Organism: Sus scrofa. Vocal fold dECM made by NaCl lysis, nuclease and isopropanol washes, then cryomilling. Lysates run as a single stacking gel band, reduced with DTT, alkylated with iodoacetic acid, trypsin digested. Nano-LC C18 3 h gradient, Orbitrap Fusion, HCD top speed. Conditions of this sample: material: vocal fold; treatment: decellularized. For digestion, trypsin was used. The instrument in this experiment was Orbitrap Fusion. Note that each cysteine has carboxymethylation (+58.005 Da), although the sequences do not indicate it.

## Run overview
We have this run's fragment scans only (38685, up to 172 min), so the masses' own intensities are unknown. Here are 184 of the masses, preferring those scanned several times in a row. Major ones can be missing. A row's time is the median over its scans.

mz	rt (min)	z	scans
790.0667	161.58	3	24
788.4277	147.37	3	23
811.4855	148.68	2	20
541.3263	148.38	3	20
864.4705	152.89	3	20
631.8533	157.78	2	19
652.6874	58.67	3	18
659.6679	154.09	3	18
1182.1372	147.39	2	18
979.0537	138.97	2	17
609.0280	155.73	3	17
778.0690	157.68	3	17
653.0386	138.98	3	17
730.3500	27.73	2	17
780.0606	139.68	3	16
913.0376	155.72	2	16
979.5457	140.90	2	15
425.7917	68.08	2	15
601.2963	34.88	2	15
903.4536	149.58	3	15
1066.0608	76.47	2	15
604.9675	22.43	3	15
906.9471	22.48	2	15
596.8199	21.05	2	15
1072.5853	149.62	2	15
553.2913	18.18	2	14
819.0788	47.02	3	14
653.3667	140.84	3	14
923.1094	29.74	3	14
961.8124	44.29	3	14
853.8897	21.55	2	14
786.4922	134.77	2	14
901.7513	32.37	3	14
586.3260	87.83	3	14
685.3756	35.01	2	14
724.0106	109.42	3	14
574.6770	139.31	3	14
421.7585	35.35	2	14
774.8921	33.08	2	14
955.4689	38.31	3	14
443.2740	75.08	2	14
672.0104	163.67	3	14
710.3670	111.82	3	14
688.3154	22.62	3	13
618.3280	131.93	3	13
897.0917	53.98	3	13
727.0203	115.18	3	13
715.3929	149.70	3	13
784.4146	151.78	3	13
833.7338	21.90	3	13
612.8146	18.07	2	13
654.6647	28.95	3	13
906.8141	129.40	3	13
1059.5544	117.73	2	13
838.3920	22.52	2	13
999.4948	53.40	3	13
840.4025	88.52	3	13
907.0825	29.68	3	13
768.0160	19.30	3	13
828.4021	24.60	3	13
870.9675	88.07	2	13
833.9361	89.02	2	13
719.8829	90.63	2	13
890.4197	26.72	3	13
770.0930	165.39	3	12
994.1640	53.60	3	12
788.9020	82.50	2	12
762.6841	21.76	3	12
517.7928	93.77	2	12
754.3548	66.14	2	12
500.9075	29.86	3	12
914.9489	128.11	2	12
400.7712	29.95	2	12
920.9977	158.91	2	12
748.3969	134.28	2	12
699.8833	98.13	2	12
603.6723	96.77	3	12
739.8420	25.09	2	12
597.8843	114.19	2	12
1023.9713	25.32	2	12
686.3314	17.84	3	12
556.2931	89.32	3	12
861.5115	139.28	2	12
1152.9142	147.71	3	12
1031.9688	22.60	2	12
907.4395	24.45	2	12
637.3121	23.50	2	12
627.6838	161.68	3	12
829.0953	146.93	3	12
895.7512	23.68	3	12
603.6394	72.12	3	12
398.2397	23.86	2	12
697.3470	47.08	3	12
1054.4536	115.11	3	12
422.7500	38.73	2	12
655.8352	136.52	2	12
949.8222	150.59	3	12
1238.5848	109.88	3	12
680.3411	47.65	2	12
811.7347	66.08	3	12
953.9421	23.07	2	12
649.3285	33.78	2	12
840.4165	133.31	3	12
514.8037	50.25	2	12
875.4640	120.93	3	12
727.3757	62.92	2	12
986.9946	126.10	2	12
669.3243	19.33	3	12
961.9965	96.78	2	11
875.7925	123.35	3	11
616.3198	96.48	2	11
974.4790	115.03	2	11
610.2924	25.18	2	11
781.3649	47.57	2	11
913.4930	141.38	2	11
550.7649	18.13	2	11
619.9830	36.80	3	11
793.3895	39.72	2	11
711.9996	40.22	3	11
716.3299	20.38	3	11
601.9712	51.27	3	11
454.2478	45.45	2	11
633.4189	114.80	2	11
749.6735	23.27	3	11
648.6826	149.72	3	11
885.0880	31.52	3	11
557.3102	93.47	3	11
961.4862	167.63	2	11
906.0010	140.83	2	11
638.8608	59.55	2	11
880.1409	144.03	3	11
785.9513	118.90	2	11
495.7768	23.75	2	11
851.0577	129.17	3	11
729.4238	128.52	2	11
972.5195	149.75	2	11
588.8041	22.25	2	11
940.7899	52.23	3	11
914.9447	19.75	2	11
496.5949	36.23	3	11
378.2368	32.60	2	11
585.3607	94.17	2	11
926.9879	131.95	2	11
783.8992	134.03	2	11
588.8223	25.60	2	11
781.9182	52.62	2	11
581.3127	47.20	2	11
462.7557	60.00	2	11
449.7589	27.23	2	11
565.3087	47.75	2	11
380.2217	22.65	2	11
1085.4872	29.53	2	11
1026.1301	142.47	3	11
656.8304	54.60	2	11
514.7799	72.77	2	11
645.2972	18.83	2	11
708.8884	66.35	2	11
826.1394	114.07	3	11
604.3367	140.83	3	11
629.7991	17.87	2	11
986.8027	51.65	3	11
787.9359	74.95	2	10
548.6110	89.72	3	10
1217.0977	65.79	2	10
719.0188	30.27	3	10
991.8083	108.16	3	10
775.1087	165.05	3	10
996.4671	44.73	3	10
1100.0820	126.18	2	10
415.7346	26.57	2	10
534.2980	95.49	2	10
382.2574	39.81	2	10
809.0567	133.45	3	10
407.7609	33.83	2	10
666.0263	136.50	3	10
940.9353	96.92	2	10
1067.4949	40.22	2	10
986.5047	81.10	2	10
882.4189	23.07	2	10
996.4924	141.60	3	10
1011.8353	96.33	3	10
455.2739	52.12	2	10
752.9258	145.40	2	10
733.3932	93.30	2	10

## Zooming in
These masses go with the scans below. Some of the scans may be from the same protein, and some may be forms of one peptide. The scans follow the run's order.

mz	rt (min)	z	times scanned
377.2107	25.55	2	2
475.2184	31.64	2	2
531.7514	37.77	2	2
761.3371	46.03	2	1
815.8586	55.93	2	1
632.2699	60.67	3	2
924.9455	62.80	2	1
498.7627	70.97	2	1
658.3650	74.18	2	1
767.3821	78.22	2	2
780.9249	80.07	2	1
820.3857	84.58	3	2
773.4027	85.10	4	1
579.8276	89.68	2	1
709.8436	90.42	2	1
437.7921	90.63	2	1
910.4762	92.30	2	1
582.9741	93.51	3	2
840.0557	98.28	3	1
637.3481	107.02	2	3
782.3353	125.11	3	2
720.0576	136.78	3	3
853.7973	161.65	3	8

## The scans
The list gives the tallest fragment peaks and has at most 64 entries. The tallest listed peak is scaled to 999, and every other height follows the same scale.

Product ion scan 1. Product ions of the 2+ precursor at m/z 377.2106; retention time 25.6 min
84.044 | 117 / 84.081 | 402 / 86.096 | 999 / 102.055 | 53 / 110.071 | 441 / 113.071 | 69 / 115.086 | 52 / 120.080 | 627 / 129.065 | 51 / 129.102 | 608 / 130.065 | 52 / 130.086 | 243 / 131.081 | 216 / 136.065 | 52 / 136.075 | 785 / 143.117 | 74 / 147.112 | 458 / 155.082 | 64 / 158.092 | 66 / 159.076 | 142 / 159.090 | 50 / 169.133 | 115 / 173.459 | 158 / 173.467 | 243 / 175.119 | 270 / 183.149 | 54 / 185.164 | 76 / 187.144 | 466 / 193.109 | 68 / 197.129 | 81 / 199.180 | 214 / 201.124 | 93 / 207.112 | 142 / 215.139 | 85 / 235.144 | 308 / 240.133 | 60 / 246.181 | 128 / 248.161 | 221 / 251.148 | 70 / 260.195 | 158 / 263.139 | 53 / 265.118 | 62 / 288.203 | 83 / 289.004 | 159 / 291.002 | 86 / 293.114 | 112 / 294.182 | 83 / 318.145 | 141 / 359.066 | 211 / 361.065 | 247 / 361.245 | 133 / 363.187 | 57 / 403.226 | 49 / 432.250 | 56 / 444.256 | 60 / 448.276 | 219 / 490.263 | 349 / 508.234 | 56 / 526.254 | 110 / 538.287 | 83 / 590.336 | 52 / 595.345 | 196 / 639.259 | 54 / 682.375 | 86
Ions assigned:
- 147.112: y1 +K
- 260.195: y2 +L
- 361.245: y3 +T
- 448.276: y4 +S
- 595.345: y5 +F
- 682.375: y6 +S
- 159.076: b2 +AS
- 129.102: y1-H2O
- 130.086: y1-NH3
- 131.081: a2
- 84.081: K-NH3 immonium
- 86.096: L/I immonium
- 120.080: F immonium
Hits:
1) ASFSTLK, 99%
Protein: Methyltransferase type 11 domain-containing protein (A0A8D1R9W9)

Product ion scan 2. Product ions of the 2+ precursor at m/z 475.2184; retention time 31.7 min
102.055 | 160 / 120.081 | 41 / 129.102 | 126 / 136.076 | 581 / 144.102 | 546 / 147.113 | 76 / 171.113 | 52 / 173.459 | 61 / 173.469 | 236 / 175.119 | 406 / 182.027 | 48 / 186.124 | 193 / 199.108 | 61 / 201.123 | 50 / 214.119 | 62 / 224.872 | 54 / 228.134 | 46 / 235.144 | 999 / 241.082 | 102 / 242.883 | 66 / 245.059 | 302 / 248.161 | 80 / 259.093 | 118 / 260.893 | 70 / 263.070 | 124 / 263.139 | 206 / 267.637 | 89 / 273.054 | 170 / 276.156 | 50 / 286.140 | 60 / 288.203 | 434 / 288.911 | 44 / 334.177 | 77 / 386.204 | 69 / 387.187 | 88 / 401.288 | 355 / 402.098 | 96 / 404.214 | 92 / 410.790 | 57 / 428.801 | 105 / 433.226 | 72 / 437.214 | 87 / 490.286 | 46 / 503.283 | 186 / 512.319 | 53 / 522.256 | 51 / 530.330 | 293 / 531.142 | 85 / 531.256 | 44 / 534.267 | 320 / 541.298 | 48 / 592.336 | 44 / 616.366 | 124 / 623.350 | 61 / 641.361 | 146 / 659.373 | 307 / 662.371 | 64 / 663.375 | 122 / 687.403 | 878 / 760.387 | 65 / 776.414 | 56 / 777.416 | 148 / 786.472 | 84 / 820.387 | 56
Ions assigned:
- 175.119: y1 +R
- 288.203: y2 +I
- 401.288: y3 +I
- 530.330: y4 +E
- 659.373: y5 +E
- 820.387: y6 +C
- 512.319: y4-H2O
- 641.361: y5-H2O
- 273.054: b2-H2O
- 402.098: b3-H2O
- 531.142: b4-H2O
- 102.055: a1
- 263.070: a2
Hits:
1) ECEEIIR, 99%
Protein: Fibrinogen beta chain (A0A480TMT6)
Probably co-isolated: YVALVQEK, 2+, precursor 475.27. Ions: y1 147.113, b2 263.139, y2 276.156, b3 334.177, y3 404.214, y4 503.283, y5 616.366, y6 687.403, y7 786.472

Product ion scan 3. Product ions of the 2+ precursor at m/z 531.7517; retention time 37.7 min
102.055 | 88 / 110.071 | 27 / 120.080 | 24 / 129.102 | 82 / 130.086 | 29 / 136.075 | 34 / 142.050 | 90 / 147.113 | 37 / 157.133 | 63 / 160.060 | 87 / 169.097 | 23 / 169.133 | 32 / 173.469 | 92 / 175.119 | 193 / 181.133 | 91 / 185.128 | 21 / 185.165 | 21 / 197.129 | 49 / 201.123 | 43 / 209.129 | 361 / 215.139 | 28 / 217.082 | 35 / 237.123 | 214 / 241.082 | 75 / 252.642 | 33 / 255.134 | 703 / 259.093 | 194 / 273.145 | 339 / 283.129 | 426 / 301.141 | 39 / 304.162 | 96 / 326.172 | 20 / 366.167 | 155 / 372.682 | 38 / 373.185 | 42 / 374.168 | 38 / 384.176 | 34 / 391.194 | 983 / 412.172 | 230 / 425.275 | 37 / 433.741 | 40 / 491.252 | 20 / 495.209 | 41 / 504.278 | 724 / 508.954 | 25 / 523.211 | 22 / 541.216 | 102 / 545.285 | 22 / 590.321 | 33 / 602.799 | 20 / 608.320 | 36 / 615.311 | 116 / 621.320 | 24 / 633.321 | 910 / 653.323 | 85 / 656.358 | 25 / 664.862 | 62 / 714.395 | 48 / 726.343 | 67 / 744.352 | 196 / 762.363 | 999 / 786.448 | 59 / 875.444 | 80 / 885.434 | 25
Ions assigned: no assignments
Hits: not identified

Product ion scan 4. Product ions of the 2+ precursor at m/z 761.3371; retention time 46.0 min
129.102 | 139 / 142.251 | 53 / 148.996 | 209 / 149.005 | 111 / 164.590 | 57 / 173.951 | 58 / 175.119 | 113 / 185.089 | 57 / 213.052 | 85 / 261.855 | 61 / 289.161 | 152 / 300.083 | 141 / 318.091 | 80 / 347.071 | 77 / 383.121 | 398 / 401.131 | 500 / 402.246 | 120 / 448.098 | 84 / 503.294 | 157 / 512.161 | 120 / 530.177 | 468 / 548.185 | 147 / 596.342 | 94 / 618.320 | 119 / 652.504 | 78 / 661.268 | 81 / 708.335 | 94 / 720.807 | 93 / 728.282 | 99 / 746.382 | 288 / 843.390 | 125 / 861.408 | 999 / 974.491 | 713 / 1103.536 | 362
Ions assigned: no assignments
Hits: unassigned

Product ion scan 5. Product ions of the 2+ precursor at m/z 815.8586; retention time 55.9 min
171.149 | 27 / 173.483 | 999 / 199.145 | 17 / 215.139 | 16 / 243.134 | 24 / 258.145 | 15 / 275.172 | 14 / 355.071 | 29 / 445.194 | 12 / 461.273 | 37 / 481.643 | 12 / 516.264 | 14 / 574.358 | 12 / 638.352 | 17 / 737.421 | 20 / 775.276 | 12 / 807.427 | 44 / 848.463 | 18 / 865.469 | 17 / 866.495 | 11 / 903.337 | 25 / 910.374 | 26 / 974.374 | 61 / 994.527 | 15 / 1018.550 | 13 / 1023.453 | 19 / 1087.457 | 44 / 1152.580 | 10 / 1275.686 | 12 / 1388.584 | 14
Ions assigned:
- 775.276: y5
- 903.337: y6 +Q
- 974.374: y7 +A
- 1087.457: y8 +L
- 1388.584: y11 +SDV
- 243.134: b2 +LE
- 445.194: b4 +SD
- 910.374: y7-CH4SO
- 1023.453: y8-CH4SO
- 215.139: a2
Hits:
1) LESDVLAQM[+15.9949]EYCR, 90%
Protein: Fibrinogen beta chain (A0A480TMT6)

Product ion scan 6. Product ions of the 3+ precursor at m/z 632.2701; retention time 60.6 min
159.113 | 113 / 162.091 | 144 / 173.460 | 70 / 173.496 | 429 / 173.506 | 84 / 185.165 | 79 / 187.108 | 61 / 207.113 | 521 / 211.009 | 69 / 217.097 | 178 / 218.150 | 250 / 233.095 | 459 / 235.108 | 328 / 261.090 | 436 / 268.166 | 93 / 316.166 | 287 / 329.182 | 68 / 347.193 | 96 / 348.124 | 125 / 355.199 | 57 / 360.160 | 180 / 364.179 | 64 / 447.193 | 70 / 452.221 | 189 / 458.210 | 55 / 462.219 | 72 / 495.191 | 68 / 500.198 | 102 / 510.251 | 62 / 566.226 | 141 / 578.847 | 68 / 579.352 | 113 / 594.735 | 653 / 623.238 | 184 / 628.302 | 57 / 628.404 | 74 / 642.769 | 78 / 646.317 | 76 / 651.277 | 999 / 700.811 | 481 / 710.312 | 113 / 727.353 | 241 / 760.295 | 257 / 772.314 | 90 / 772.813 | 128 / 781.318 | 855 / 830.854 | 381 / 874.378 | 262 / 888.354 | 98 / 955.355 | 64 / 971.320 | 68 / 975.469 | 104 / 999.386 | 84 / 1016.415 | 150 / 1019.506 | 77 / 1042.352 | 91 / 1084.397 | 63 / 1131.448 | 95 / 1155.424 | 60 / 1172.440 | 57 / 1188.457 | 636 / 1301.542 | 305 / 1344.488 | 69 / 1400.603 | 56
Ions assigned:
- 218.150: y2 +AK
- 347.193: y3 +E
- 462.219: y4 +D
- 623.238: y5 +C
- 760.295: y6 +H
- 888.354: y7 +Q
- 1016.415: y8 +Q
- 1131.448: y9 +D
- 566.226: y9 2+
- 1188.457: y10 +G
- 594.735: y10 2+
- 1301.542: y11 +L
- 651.277: y11 2+
- 1400.603: y12 +V
- 700.811: y12 2+
- 781.318: y13 2+ +C
- 830.854: y14 2+ +V
- 874.378: y15 2+ +S
- 235.108: b2 +FS
- 495.191: b4 +VC
- 329.182: y3-H2O
- 999.386: y8-NH3
- 500.198: y8-NH3 2+
- 642.769: y11-NH3 2+
- 772.314: y13-H2O 2+
- 772.813: y13-NH3 2+
- 217.097: b2-H2O
- 316.166: b3-H2O
- 207.113: a2
- 159.113: internal SV-CO
- 187.108: internal SV
- 233.095: internal VC-CO
- 261.090: internal VC
- 348.124: internal SVC
- 360.160: internal VCV
- 447.193: internal SVCV
Hits:
1) FSVCVLGDQQHCDEAK, 99%
Protein: a variant or close relative of Large ribosomal subunit protein uL1 (RPL10A, P53027)

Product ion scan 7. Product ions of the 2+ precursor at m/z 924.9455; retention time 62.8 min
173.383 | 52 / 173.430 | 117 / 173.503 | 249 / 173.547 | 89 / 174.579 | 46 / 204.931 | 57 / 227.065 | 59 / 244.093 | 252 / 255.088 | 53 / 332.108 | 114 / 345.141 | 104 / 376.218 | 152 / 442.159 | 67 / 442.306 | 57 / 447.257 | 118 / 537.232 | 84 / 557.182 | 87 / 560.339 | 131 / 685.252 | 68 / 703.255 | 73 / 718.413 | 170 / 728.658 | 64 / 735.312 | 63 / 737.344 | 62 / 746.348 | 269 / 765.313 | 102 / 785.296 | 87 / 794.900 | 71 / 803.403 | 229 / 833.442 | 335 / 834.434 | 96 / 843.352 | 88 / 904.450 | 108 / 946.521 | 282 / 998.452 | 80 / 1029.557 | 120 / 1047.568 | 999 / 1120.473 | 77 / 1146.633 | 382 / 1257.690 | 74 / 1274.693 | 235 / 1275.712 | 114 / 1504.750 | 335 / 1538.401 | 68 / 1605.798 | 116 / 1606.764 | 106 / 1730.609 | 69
Ions assigned: no assignments
Hits: unidentified

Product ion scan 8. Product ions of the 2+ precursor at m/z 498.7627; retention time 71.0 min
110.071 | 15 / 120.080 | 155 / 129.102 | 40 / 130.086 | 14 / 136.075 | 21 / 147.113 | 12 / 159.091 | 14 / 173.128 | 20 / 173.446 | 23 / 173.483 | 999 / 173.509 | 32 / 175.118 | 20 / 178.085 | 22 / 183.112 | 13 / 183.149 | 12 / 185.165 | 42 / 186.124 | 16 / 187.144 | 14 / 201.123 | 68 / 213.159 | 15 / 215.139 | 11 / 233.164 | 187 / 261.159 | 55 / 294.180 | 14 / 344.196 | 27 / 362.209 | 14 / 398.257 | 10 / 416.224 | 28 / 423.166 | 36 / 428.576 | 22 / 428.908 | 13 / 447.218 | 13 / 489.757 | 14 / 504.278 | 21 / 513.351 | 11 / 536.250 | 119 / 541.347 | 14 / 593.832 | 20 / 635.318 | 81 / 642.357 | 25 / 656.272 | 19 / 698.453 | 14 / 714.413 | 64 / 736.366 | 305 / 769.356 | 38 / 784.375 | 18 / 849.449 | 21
Ions assigned:
- 175.118: y1 +R
- 423.166: y3 +CS
- 536.250: y4 +L
- 635.318: y5 +V
- 736.366: y6 +T
- 849.449: y7 +L
- 261.159: b2 +FL
- 362.209: b3 +T
- 416.224: y7-H2O 2+
- 344.196: b3-H2O
- 233.164: a2
- 489.757: parent-H2O 2+
- 120.080: F immonium
Hits:
1) FLTVLCSR, 99%
Protein: Annexin A4 (ANXA4, P08132)

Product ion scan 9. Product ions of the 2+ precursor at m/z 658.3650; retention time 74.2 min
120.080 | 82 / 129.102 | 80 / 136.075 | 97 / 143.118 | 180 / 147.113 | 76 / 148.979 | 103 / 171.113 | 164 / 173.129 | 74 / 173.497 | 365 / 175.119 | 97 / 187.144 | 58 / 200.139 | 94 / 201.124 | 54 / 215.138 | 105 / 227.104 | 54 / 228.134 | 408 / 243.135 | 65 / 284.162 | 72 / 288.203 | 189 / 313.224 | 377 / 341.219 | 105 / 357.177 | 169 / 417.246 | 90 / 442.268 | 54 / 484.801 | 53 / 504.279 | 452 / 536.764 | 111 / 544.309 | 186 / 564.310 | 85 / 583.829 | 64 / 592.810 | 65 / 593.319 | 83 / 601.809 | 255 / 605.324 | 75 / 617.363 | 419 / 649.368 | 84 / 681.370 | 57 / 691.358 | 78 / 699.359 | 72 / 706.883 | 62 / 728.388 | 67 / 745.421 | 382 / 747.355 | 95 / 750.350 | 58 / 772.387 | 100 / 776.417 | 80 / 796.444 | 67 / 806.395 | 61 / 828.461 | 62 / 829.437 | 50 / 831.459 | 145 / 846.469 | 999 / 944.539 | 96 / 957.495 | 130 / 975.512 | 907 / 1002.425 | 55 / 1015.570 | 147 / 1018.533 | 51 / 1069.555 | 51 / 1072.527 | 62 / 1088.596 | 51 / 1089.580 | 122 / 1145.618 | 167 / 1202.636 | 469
Ions assigned:
- 175.119: y1 +R
- 288.203: y2 +L
- 417.246: y3 +E
- 504.279: y4 +S
- 617.363: y5 +L
- 745.421: y6 +Q
- 846.469: y7 +T
- 975.512: y8 +E
- 1088.596: y9 +L
- 1145.618: y10 +G
- 1202.636: y11 +G
- 171.113: b2 +IG
- 228.134: b3 +G
- 341.219: b4 +L
- 728.388: y6-NH3
- 828.461: y7-H2O
- 829.437: y7-NH3
- 957.495: y8-H2O
- 564.310: y10-H2O 2+
- 143.118: a2
- 200.139: a3
- 313.224: a4
- 173.129: internal LS-CO
- 201.124: internal LS
- 215.138: internal LE-CO
- 243.135: internal LE
- 357.177: internal GGLE
Hits:
1) IGGLETQLSELR, 99%
Protein: Keratin, type I cytoskeletal 19 (KRT15, A0A8D0PSM8) (or a close relative)

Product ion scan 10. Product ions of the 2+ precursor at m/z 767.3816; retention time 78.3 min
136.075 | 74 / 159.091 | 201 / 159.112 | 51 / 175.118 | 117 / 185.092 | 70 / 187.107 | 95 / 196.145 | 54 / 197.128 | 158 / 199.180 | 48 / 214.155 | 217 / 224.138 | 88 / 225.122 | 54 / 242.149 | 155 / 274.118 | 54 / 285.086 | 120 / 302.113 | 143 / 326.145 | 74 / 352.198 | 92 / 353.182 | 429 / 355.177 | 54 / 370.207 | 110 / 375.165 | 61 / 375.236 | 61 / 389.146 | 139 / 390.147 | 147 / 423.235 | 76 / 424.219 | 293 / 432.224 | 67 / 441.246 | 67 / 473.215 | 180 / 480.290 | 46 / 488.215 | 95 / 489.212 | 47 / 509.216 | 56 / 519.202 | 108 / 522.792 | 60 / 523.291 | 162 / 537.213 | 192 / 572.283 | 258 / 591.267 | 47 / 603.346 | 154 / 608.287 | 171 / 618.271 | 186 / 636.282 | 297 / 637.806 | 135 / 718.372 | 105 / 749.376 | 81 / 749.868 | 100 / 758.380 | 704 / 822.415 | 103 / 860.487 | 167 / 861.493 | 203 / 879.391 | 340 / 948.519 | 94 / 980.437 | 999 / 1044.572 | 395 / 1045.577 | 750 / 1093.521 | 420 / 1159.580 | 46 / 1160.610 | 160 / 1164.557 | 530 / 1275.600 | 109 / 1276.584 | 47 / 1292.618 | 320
Ions assigned:
- 175.118: y1 +R
- 375.236: y3 +SL
- 603.346: y5 +VE
- 718.372: y6 +D
- 879.391: y7 +C
- 980.437: y8 +T
- 1093.521: y9 +L
- 1164.557: y10 +A
- 1292.618: y11 +Q
- 242.149: b2 +QL
- 370.207: b3 +Q
- 441.246: b4 +A
- 1275.600: y11-NH3
- 637.806: y11-H2O 2+
- 224.138: b2-H2O
- 225.122: b2-NH3
- 352.198: b3-H2O
- 353.182: b3-NH3
- 423.235: b4-H2O
- 424.219: b4-NH3
- 214.155: a2
- 758.380: parent-H2O 2+
Hits:
1) QLQALTCDVESLR, 99%
Protein: Glial fibrillary acidic protein (GFAP, A0A4X1TIJ4)

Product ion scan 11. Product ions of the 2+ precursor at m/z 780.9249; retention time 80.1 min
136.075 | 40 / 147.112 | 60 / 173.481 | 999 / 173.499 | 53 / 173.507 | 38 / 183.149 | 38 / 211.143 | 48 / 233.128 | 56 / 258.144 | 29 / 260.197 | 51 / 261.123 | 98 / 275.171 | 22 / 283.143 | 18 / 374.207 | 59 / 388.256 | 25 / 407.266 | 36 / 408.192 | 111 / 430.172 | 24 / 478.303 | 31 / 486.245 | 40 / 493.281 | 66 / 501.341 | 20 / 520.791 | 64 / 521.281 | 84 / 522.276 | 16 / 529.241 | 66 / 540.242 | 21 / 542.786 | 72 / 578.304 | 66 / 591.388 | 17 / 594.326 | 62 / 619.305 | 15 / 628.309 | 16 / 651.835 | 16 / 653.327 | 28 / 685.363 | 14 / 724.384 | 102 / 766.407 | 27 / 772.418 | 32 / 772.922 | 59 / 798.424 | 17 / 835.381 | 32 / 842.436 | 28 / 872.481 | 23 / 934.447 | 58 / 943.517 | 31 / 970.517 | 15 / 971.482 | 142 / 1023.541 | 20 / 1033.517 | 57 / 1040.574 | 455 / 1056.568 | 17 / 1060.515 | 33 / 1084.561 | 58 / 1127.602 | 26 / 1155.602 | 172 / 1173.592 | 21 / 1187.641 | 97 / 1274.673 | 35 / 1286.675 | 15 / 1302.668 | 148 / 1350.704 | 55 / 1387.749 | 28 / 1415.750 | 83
Ions assigned:
- 147.112: y1 +K
- 275.171: y2 +Q
- 388.256: y3 +L
- 501.341: y4 +I
- 872.481: y7 +NQE
- 943.517: y8 +A
- 1040.574: y9 +P
- 520.791: y9 2+
- 1187.641: y10 +F
- 594.326: y10 2+
- 1350.704: y11 +Y
- 724.384: y12 2+ +P
- 211.143: b2 +IP
- 374.207: b3 +Y
- 521.281: b4 +F
- 1060.515: b9
- 1173.592: b10 +I
- 1286.675: b11 +L
- 258.144: y2-NH3
- 1023.541: y9-NH3
- 183.149: a2
- 493.281: a4
- 772.418: parent-NH3 2+
- 408.192: internal PYF
- 540.242: internal PANQE
- 653.327: internal PANQEI
- 136.075: Y immonium
- 772.922: parent-NH3 2+ isotope
Hits:
1) IPYFPANQEILQK, 99%
Protein: Adenylosuccinate synthetase isozyme 1 (ADSS1, A4Z6H0)

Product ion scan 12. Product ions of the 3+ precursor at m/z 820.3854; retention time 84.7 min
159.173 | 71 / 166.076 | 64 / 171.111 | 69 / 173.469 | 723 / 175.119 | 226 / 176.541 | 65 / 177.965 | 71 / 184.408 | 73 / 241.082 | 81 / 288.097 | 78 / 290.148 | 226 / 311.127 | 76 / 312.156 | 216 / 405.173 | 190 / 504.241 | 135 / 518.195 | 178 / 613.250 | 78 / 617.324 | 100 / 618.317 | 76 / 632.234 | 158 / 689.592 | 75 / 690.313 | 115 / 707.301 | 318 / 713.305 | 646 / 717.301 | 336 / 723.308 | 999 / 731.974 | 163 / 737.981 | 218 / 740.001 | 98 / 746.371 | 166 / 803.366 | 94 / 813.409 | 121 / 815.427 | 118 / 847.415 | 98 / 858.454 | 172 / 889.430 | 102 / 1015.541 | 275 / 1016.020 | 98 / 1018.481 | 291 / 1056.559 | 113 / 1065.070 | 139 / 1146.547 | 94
Ions assigned:
- 175.119: y1 +R
- 290.148: y2 +D
- 405.173: y3 +N[+0.9840]
- 504.241: y4 +V
- 617.324: y5 +L
- 746.371: y6 +E
- 847.415: y7 +T
- 1018.481: y9 +GN
- 1146.547: y10 +Q
- 813.409: b7
Hits:
1) IAQLEEELEEEQGNTELVN[+0.9840]DR, 99%
Protein: Myosin-9 (A0A480QL86)

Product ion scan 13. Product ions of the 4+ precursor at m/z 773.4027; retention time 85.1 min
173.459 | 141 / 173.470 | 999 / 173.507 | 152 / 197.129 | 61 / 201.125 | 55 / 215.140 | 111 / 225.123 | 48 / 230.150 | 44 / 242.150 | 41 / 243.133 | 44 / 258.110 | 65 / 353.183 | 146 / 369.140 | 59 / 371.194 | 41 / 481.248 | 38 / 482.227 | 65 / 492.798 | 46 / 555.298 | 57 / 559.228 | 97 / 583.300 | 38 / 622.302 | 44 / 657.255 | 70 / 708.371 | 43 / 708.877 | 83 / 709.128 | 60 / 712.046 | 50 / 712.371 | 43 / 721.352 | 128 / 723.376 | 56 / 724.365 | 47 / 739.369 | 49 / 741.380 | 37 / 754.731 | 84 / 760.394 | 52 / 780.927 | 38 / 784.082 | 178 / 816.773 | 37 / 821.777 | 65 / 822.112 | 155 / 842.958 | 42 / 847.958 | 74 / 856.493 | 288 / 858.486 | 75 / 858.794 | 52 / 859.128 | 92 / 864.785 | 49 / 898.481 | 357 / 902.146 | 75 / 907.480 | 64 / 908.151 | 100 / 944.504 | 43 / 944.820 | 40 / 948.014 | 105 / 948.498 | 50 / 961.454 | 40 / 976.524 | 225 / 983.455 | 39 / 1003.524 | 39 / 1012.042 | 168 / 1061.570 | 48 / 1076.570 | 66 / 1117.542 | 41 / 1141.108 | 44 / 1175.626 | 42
Ions assigned:
- 856.493: y8
- 492.798: y9 2+ +K
- 898.481: y16 2+
- 948.014: y17 2+ +V
- 1012.042: y18 2+ +Q
- 1175.626: y21 2+ +AQQ
- 784.082: y21 3+
- 821.777: y22 3+ +L
- 907.480: y24 3+ +EQ
- 243.133: b2 +EL
- 371.194: b3 +Q
- 741.380: b6 +EQL
- 1003.524: y18-NH3 2+
- 225.123: b2-H2O
- 353.183: b3-H2O
- 482.227: b4-H2O
- 723.376: b6-H2O
- 215.140: a2
- 822.112: y22 3+ isotope
Hits:
1) ELQEQLAQQQVHVEMDVTKPDLTAALR, 90%
Protein: Glial fibrillary acidic protein (GFAP, A0A4X1TIJ4)

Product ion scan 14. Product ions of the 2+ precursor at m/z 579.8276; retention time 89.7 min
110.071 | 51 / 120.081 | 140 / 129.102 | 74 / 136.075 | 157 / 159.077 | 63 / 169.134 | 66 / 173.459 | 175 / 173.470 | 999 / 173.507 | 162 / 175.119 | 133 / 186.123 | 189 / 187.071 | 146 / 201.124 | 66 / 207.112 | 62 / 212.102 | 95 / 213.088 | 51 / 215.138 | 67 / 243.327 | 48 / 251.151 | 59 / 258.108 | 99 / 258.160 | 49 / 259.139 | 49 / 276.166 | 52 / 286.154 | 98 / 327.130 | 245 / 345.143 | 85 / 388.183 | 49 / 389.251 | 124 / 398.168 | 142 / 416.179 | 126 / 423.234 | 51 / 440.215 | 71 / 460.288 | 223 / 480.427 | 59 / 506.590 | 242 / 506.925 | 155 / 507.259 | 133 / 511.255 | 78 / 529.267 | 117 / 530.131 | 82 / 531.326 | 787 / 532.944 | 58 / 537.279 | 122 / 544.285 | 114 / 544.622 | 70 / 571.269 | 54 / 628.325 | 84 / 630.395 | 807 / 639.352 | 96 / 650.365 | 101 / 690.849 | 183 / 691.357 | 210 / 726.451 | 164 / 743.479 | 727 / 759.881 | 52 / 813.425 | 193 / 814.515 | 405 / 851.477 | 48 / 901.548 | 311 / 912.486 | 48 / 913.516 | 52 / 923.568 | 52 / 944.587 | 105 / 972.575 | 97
Ions assigned:
- 175.119: y1 +R
- 276.166: y2 +T
- 389.251: y3 +L
- 460.288: y4 +A
- 531.326: y5 +A
- 630.395: y6 +V
- 743.479: y7 +L
- 814.515: y8 +A
- 901.548: y9 +S
- 972.575: y10 +A
- 187.071: b2 +AD
- 258.108: b3 +A
- 345.143: b4 +S
- 416.179: b5 +A
- 529.267: b6 +L
- 628.325: b7 +V
- 258.160: y2-H2O
- 259.139: y2-NH3
- 726.451: y7-NH3
- 327.130: b4-H2O
- 398.168: b5-H2O
- 511.255: b6-H2O
- 159.077: a2
- 388.183: a5
- 215.138: internal LT
Hits:
1) ADASALVAALTR, 99%
Protein: Huntingtin-interacting protein 1-related protein (HIP1R, A0A4X1UGG6)

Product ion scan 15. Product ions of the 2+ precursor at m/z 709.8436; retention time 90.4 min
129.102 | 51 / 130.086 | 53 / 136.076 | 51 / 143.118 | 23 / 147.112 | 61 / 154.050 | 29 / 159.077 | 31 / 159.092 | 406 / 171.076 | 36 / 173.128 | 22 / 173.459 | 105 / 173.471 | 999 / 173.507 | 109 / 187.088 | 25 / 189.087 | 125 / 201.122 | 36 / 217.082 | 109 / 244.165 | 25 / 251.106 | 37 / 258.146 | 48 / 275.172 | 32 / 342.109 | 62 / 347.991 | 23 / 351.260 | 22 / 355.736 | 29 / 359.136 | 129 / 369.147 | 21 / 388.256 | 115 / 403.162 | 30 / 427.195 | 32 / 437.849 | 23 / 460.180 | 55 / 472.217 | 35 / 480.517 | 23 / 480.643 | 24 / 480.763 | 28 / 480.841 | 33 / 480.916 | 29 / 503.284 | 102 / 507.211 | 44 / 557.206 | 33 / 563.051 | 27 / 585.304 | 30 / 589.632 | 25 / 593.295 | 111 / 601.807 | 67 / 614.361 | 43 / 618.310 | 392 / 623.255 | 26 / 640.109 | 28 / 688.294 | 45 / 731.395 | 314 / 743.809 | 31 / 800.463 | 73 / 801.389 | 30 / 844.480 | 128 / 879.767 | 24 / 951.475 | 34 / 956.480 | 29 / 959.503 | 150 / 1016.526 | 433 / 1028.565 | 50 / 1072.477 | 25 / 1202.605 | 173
Ions assigned:
- 147.112: y1 +K
- 275.172: y2 +Q
- 388.256: y3 +L
- 503.284: y4 +D
- 618.310: y5 +N[+0.9840]
- 731.395: y6 +L
- 844.480: y7 +L
- 959.503: y8 +D
- 1016.526: y9 +G
- 1202.605: y10 +W
- 601.807: y10 2+
- 217.082: b2 +SE
- 403.162: b3 +W
- 460.180: b4 +G
- 688.294: b6 +DL
- 129.102: y1-H2O
- 130.086: y1-NH3
- 258.146: y2-NH3
- 593.295: y10-NH3 2+
- 557.206: b5-H2O
- 189.087: a2
- 359.136: internal WGD
- 472.217: internal WGDL
- 159.092: W immonium
Hits:
1) SEWGDLLN[+0.9840]DLQK, 99%
Protein: ATP-dependent 6-phosphofructokinase, muscle type (PFKM, Q2HYU2)

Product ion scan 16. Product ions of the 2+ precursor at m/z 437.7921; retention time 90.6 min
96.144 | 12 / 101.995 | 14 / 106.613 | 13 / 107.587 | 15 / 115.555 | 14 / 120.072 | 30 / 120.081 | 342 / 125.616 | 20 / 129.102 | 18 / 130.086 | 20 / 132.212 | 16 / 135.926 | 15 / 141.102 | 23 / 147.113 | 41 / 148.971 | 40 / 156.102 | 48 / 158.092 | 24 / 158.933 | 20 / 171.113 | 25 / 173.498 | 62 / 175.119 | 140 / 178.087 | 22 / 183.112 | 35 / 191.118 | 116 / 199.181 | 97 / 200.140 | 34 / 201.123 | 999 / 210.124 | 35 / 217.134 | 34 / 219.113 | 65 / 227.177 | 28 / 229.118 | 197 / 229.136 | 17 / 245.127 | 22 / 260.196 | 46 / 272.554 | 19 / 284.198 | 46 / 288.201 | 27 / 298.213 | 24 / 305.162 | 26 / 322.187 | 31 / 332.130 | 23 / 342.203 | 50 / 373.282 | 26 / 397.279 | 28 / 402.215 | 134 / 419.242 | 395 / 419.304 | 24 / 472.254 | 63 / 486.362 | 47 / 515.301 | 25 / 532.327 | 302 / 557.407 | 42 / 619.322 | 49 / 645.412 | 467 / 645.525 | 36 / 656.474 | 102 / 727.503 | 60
Ions assigned:
- 147.113: y1 +K
- 260.196: y2 +L
- 373.282: y3 +L
- 486.362: y4 +L
- 557.407: y5 +A
- 656.474: y6 +V
- 727.503: y7 +A
- 219.113: b2 +FA
- 129.102: y1-H2O
- 130.086: y1-NH3
- 191.118: a2
- 120.081: F immonium
Hits:
1) FAVALLLK, 99%
Protein: COMM domain-containing protein 5 (A0A481D9X1)
Probably co-isolated: DILLPFR, 2+, precursor 437.26. Ions: y1 175.119, b2 229.118, y2 322.187, b3 342.203, y3 419.242, y4 532.327, y5 645.412

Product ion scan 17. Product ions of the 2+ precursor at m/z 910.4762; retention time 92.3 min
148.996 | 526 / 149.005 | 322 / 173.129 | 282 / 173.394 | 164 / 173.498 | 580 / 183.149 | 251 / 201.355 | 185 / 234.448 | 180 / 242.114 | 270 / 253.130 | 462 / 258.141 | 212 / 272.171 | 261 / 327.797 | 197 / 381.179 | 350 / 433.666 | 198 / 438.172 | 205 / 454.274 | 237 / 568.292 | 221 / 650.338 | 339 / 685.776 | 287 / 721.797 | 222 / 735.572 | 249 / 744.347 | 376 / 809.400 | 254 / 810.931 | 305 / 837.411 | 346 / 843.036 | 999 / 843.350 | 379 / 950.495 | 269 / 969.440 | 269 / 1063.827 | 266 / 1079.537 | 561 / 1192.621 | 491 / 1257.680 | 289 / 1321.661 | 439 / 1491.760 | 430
Ions assigned:
- 381.179: y3 +SM[+15.9949]K
- 837.411: y7
- 950.495: y8 +L
- 1079.537: y9 +E
- 1192.621: y10 +I
- 1321.661: y11 +E
- 1491.760: y13 +GL
- 173.129: a2
Hits:
1) TVQGLEIELQSQLSM[+15.9949]K, 90%
Protein: Keratin, type I cytoskeletal 19 (KRT15, A0A8D0PSM8) (or a close relative)

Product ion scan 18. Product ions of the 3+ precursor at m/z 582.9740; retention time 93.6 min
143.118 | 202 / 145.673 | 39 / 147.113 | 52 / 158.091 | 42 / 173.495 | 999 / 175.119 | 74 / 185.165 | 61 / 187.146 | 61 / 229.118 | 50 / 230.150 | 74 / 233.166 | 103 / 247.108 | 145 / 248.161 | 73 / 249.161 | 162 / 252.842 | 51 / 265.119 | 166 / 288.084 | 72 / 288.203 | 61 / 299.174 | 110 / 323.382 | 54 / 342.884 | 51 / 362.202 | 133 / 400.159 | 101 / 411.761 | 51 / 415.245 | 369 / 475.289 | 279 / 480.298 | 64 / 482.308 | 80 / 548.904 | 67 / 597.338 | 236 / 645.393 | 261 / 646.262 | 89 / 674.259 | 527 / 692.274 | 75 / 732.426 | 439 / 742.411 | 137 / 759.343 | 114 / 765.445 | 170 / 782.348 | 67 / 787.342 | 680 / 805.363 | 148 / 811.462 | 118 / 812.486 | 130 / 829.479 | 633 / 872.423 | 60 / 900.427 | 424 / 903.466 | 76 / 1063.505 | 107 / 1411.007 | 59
Ions assigned:
- 147.113: y1 +K
- 248.161: y2 +T
- 362.202: y3 +N
- 475.289: y4 +I
- 645.393: y6 +GI
- 732.426: y7 +S
- 829.479: y8 +P
- 415.245: y8 2+
- 692.274: b5
- 230.150: y2-H2O
- 811.462: y8-H2O
- 674.259: b5-H2O
- 787.342: b6-H2O
- 900.427: b7-H2O
- 265.119: a2
- 400.159: internal DFH
Hits:
1) EYDFHLLPSGIINTK, 99%
Protein: Adenylosuccinate synthetase isozyme 1 (ADSS1, A4Z6H0)

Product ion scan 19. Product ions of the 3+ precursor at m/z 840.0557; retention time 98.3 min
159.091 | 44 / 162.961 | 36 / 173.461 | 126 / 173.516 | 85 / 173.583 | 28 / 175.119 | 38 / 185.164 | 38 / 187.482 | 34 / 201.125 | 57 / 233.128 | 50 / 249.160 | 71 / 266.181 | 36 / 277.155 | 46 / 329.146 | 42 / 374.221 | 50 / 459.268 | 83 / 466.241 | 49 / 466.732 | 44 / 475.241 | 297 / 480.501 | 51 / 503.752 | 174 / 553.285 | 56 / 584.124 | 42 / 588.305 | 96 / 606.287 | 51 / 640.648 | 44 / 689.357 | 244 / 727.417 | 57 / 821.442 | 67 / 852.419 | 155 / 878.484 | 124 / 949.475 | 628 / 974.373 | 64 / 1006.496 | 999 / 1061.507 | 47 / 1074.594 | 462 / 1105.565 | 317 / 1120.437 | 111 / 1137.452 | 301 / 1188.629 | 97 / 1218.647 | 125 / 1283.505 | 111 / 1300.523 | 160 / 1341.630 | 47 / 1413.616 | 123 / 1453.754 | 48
Ions assigned:
- 175.119: y1 +R
- 459.268: y4 +QGV
- 588.305: y5 +E
- 689.357: y6 +T
- 852.419: y7 +Y
- 949.475: y8 +P
- 475.241: y8 2+
- 1006.496: y9 +G
- 503.752: y9 2+
- 1105.565: y10 +V
- 553.285: y10 2+
- 1218.647: y11 +L
- 201.125: b2 +VT
- 1137.452: b10
- 1300.523: b11 +Y
- 1413.616: b12 +L
- 466.241: y8-H2O 2+
- 466.732: y8-NH3 2+
- 1120.437: b10-NH3
- 249.160: internal YL-CO
- 277.155: internal YL
- 159.091: W immonium
Hits:
1) VTGDEWGDNYYLVGPYTEQGVR, 99%
Protein: Glycogen [starch] synthase (A0A8D0UKD8)

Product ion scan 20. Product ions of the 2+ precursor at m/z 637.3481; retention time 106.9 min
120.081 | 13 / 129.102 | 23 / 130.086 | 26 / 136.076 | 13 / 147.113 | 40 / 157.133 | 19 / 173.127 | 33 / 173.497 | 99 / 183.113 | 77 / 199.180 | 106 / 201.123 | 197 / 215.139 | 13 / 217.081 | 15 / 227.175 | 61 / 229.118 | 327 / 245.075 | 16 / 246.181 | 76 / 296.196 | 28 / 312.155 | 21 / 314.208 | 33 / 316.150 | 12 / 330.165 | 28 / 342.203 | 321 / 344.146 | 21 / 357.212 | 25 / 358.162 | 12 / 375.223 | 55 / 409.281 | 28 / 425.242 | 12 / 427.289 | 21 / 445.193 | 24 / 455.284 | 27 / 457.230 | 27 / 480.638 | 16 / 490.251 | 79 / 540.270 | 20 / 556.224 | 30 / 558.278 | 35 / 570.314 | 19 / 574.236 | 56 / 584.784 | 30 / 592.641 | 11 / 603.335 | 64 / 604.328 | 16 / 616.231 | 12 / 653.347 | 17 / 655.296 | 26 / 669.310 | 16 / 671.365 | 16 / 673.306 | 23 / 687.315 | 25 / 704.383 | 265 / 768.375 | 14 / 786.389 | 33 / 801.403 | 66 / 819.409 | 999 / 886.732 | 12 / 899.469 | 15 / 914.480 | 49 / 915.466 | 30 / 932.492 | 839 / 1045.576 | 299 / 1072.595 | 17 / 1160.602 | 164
Ions assigned:
- 147.113: y1 +K
- 246.181: y2 +V
- 375.223: y3 +E
- 490.251: y4 +D
- 603.335: y5 +L
- 704.383: y6 +T
- 819.409: y7 +D
- 932.492: y8 +L
- 1045.576: y9 +I
- 1160.602: y10 +D
- 229.118: b2 +LD
- 342.203: b3 +I
- 455.284: b4 +L
- 570.314: b5 +D
- 671.365: b6 +T
- 899.469: b8 +LD
- 129.102: y1-H2O
- 130.086: y1-NH3
- 357.212: y3-H2O
- 801.403: y7-H2O
- 914.480: y8-H2O
- 915.466: y8-NH3
- 653.347: b6-H2O
- 201.123: a2
- 314.208: a3
- 427.289: a4
- 199.180: internal IL-CO
- 215.139: internal TL
- 217.081: internal DT
- 227.175: internal IL
- 245.075: internal DE
- 312.155: internal LDT-H2O
- 330.165: internal LDT
- 344.146: internal DEV
- 358.162: internal LDE
- 445.193: internal DTLD
- 457.230: internal DILD
Hits:
1) LDILDTLDEVK, 99%
Protein: Adenylosuccinate synthetase isozyme 1 (ADSS1, A4Z6H0)

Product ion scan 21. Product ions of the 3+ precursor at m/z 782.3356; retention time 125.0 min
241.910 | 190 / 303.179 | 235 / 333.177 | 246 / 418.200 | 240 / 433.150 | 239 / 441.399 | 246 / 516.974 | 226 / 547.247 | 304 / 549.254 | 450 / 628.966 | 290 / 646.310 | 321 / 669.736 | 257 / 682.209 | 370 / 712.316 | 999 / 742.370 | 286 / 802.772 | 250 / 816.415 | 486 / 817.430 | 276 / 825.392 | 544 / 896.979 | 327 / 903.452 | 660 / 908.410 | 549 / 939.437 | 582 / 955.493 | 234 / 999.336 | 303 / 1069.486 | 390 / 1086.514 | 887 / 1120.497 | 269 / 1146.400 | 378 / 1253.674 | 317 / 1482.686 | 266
Ions assigned:
- 333.177: y3 +EGK
- 549.254: y5 +SE
- 712.316: y6 +Y
- 825.392: y7 +L
- 939.437: y8 +N
- 1086.514: y9 +F
- 682.209: b5
- 999.336: b8 +TTD
- 1146.400: b9 +F
- 1069.486: y9-NH3
Hits:
1) CNENYTTDFIFNLYSEEGK, 99%
Protein: ATP-dependent 6-phosphofructokinase, muscle type (PFKM, Q2HYU2)

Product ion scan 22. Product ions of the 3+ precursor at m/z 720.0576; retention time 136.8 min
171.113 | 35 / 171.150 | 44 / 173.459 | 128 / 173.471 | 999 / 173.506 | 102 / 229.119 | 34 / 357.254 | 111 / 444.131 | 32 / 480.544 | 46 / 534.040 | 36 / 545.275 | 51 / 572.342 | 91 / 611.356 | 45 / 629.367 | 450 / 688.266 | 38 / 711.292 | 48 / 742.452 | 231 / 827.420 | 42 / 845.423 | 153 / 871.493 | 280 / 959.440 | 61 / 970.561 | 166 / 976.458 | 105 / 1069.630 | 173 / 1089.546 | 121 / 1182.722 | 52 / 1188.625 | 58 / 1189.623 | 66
Ions assigned: no assignments
Hits: no confident match

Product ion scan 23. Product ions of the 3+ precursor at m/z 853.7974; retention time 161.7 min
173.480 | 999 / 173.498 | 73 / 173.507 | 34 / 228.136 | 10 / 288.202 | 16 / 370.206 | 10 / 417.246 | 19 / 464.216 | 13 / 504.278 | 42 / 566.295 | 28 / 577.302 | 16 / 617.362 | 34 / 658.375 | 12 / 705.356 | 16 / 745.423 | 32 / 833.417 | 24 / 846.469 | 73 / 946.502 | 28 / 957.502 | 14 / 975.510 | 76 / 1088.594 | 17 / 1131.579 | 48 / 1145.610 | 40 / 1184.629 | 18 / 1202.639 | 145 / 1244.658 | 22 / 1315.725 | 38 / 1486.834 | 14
Relative to scan 9, this peptide measures about 1243.65 Da heavier. Shared peaks include that scan's y4, y5, y6, y7, y8, y9, y10 and y11.
Ions assigned:
- 288.202: y2 +LR
- 417.246: y3 +E
- 504.278: y4 +S
- 617.362: y5 +L
- 745.423: y6 +Q
- 846.469: y7 +T
- 975.510: y8 +E
- 1088.594: y9 +L
- 1145.610: y10 +G
- 1202.639: y11 +G
- 1315.725: y12 +I
- 464.216: b4
- 577.302: b5 +L
- 705.356: b6 +Q
- 833.417: b7 +Q
- 946.502: b8 +I
- 1131.579: b10 +QG
- 1244.658: b11 +L
- 957.502: y8-H2O
- 1184.629: y11-H2O
- 228.136: internal IGG
- 370.206: internal QLQ
Hits:
1) YATQLQQIQGLIGGLETQLSELR, 99%
Protein: Keratin, type I cytoskeletal 19 (KRT15, A0A8D0PSM8) (or a close relative)

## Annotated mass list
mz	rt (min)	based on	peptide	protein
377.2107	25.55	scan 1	ASFSTLK	Methyltransferase type 11 domain-containing protein (A0A8D1R9W9)
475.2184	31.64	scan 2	ECEEIIR	Fibrinogen beta chain (A0A480TMT6)
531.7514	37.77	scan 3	unlabelled	-
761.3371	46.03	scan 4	unlabelled	-
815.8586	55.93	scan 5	LESDVLAQM[+15.9949]EYCR	Fibrinogen beta chain (A0A480TMT6)
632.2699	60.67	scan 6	FSVCVLGDQQHCDEAK	a variant or close relative of RPL10A
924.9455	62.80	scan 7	unlabelled	-
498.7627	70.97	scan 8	FLTVLCSR	ANXA4
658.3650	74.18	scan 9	IGGLETQLSELR	KRT15 (or a close relative)
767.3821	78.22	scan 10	QLQALTCDVESLR	GFAP
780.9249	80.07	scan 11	IPYFPANQEILQK	ADSS1
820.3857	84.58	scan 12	IAQLEEELEEEQGNTELVN[+0.9840]DR	Myosin-9 (A0A480QL86)
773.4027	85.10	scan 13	ELQEQLAQQQVHVEMDVTKPDLTAALR	GFAP
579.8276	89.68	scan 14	ADASALVAALTR	HIP1R
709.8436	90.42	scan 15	SEWGDLLN[+0.9840]DLQK	PFKM
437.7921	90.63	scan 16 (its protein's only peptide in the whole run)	FAVALLLK	COMM domain-containing protein 5 (A0A481D9X1) (rests on one peptide)
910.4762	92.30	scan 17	TVQGLEIELQSQLSM[+15.9949]K	KRT15 (or a close relative)
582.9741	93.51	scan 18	EYDFHLLPSGIINTK	ADSS1
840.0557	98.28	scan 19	VTGDEWGDNYYLVGPYTEQGVR	Glycogen [starch] synthase (A0A8D0UKD8)
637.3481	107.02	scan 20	LDILDTLDEVK	ADSS1
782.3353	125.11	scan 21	CNENYTTDFIFNLYSEEGK	PFKM
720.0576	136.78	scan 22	unlabelled	-
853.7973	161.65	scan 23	YATQLQQIQGLIGGLETQLSELR	KRT15 (or a close relative)

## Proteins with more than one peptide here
- Scans 2 and 5: 2 peptides of Fibrinogen beta chain (A0A480TMT6). These scans cover residues 216-228 and 244-250 of its 495 residues.
- Scans 9, 17 and 23: 3 peptides of Keratin, type I cytoskeletal 19 (KRT15, A0A8D0PSM8). These scans cover residues 361-376 and 390-412 of its 487 residues.
- Scans 10 and 13: 2 peptides of Glial fibrillary acidic protein (GFAP, A0A4X1TIJ4). These scans cover residues 206-232 and 284-296 of its 535 residues.
- Scans 11, 18 and 20: 3 peptides of Adenylosuccinate synthetase isozyme 1 (ADSS1, A4Z6H0). These scans cover residues 79-93, 364-374 and 386-398 of its 457 residues.
- Scans 15 and 21: 2 peptides of ATP-dependent 6-phosphofructokinase, muscle type (PFKM, Q2HYU2). These scans cover residues 130-141 and 631-649 of its 780 residues.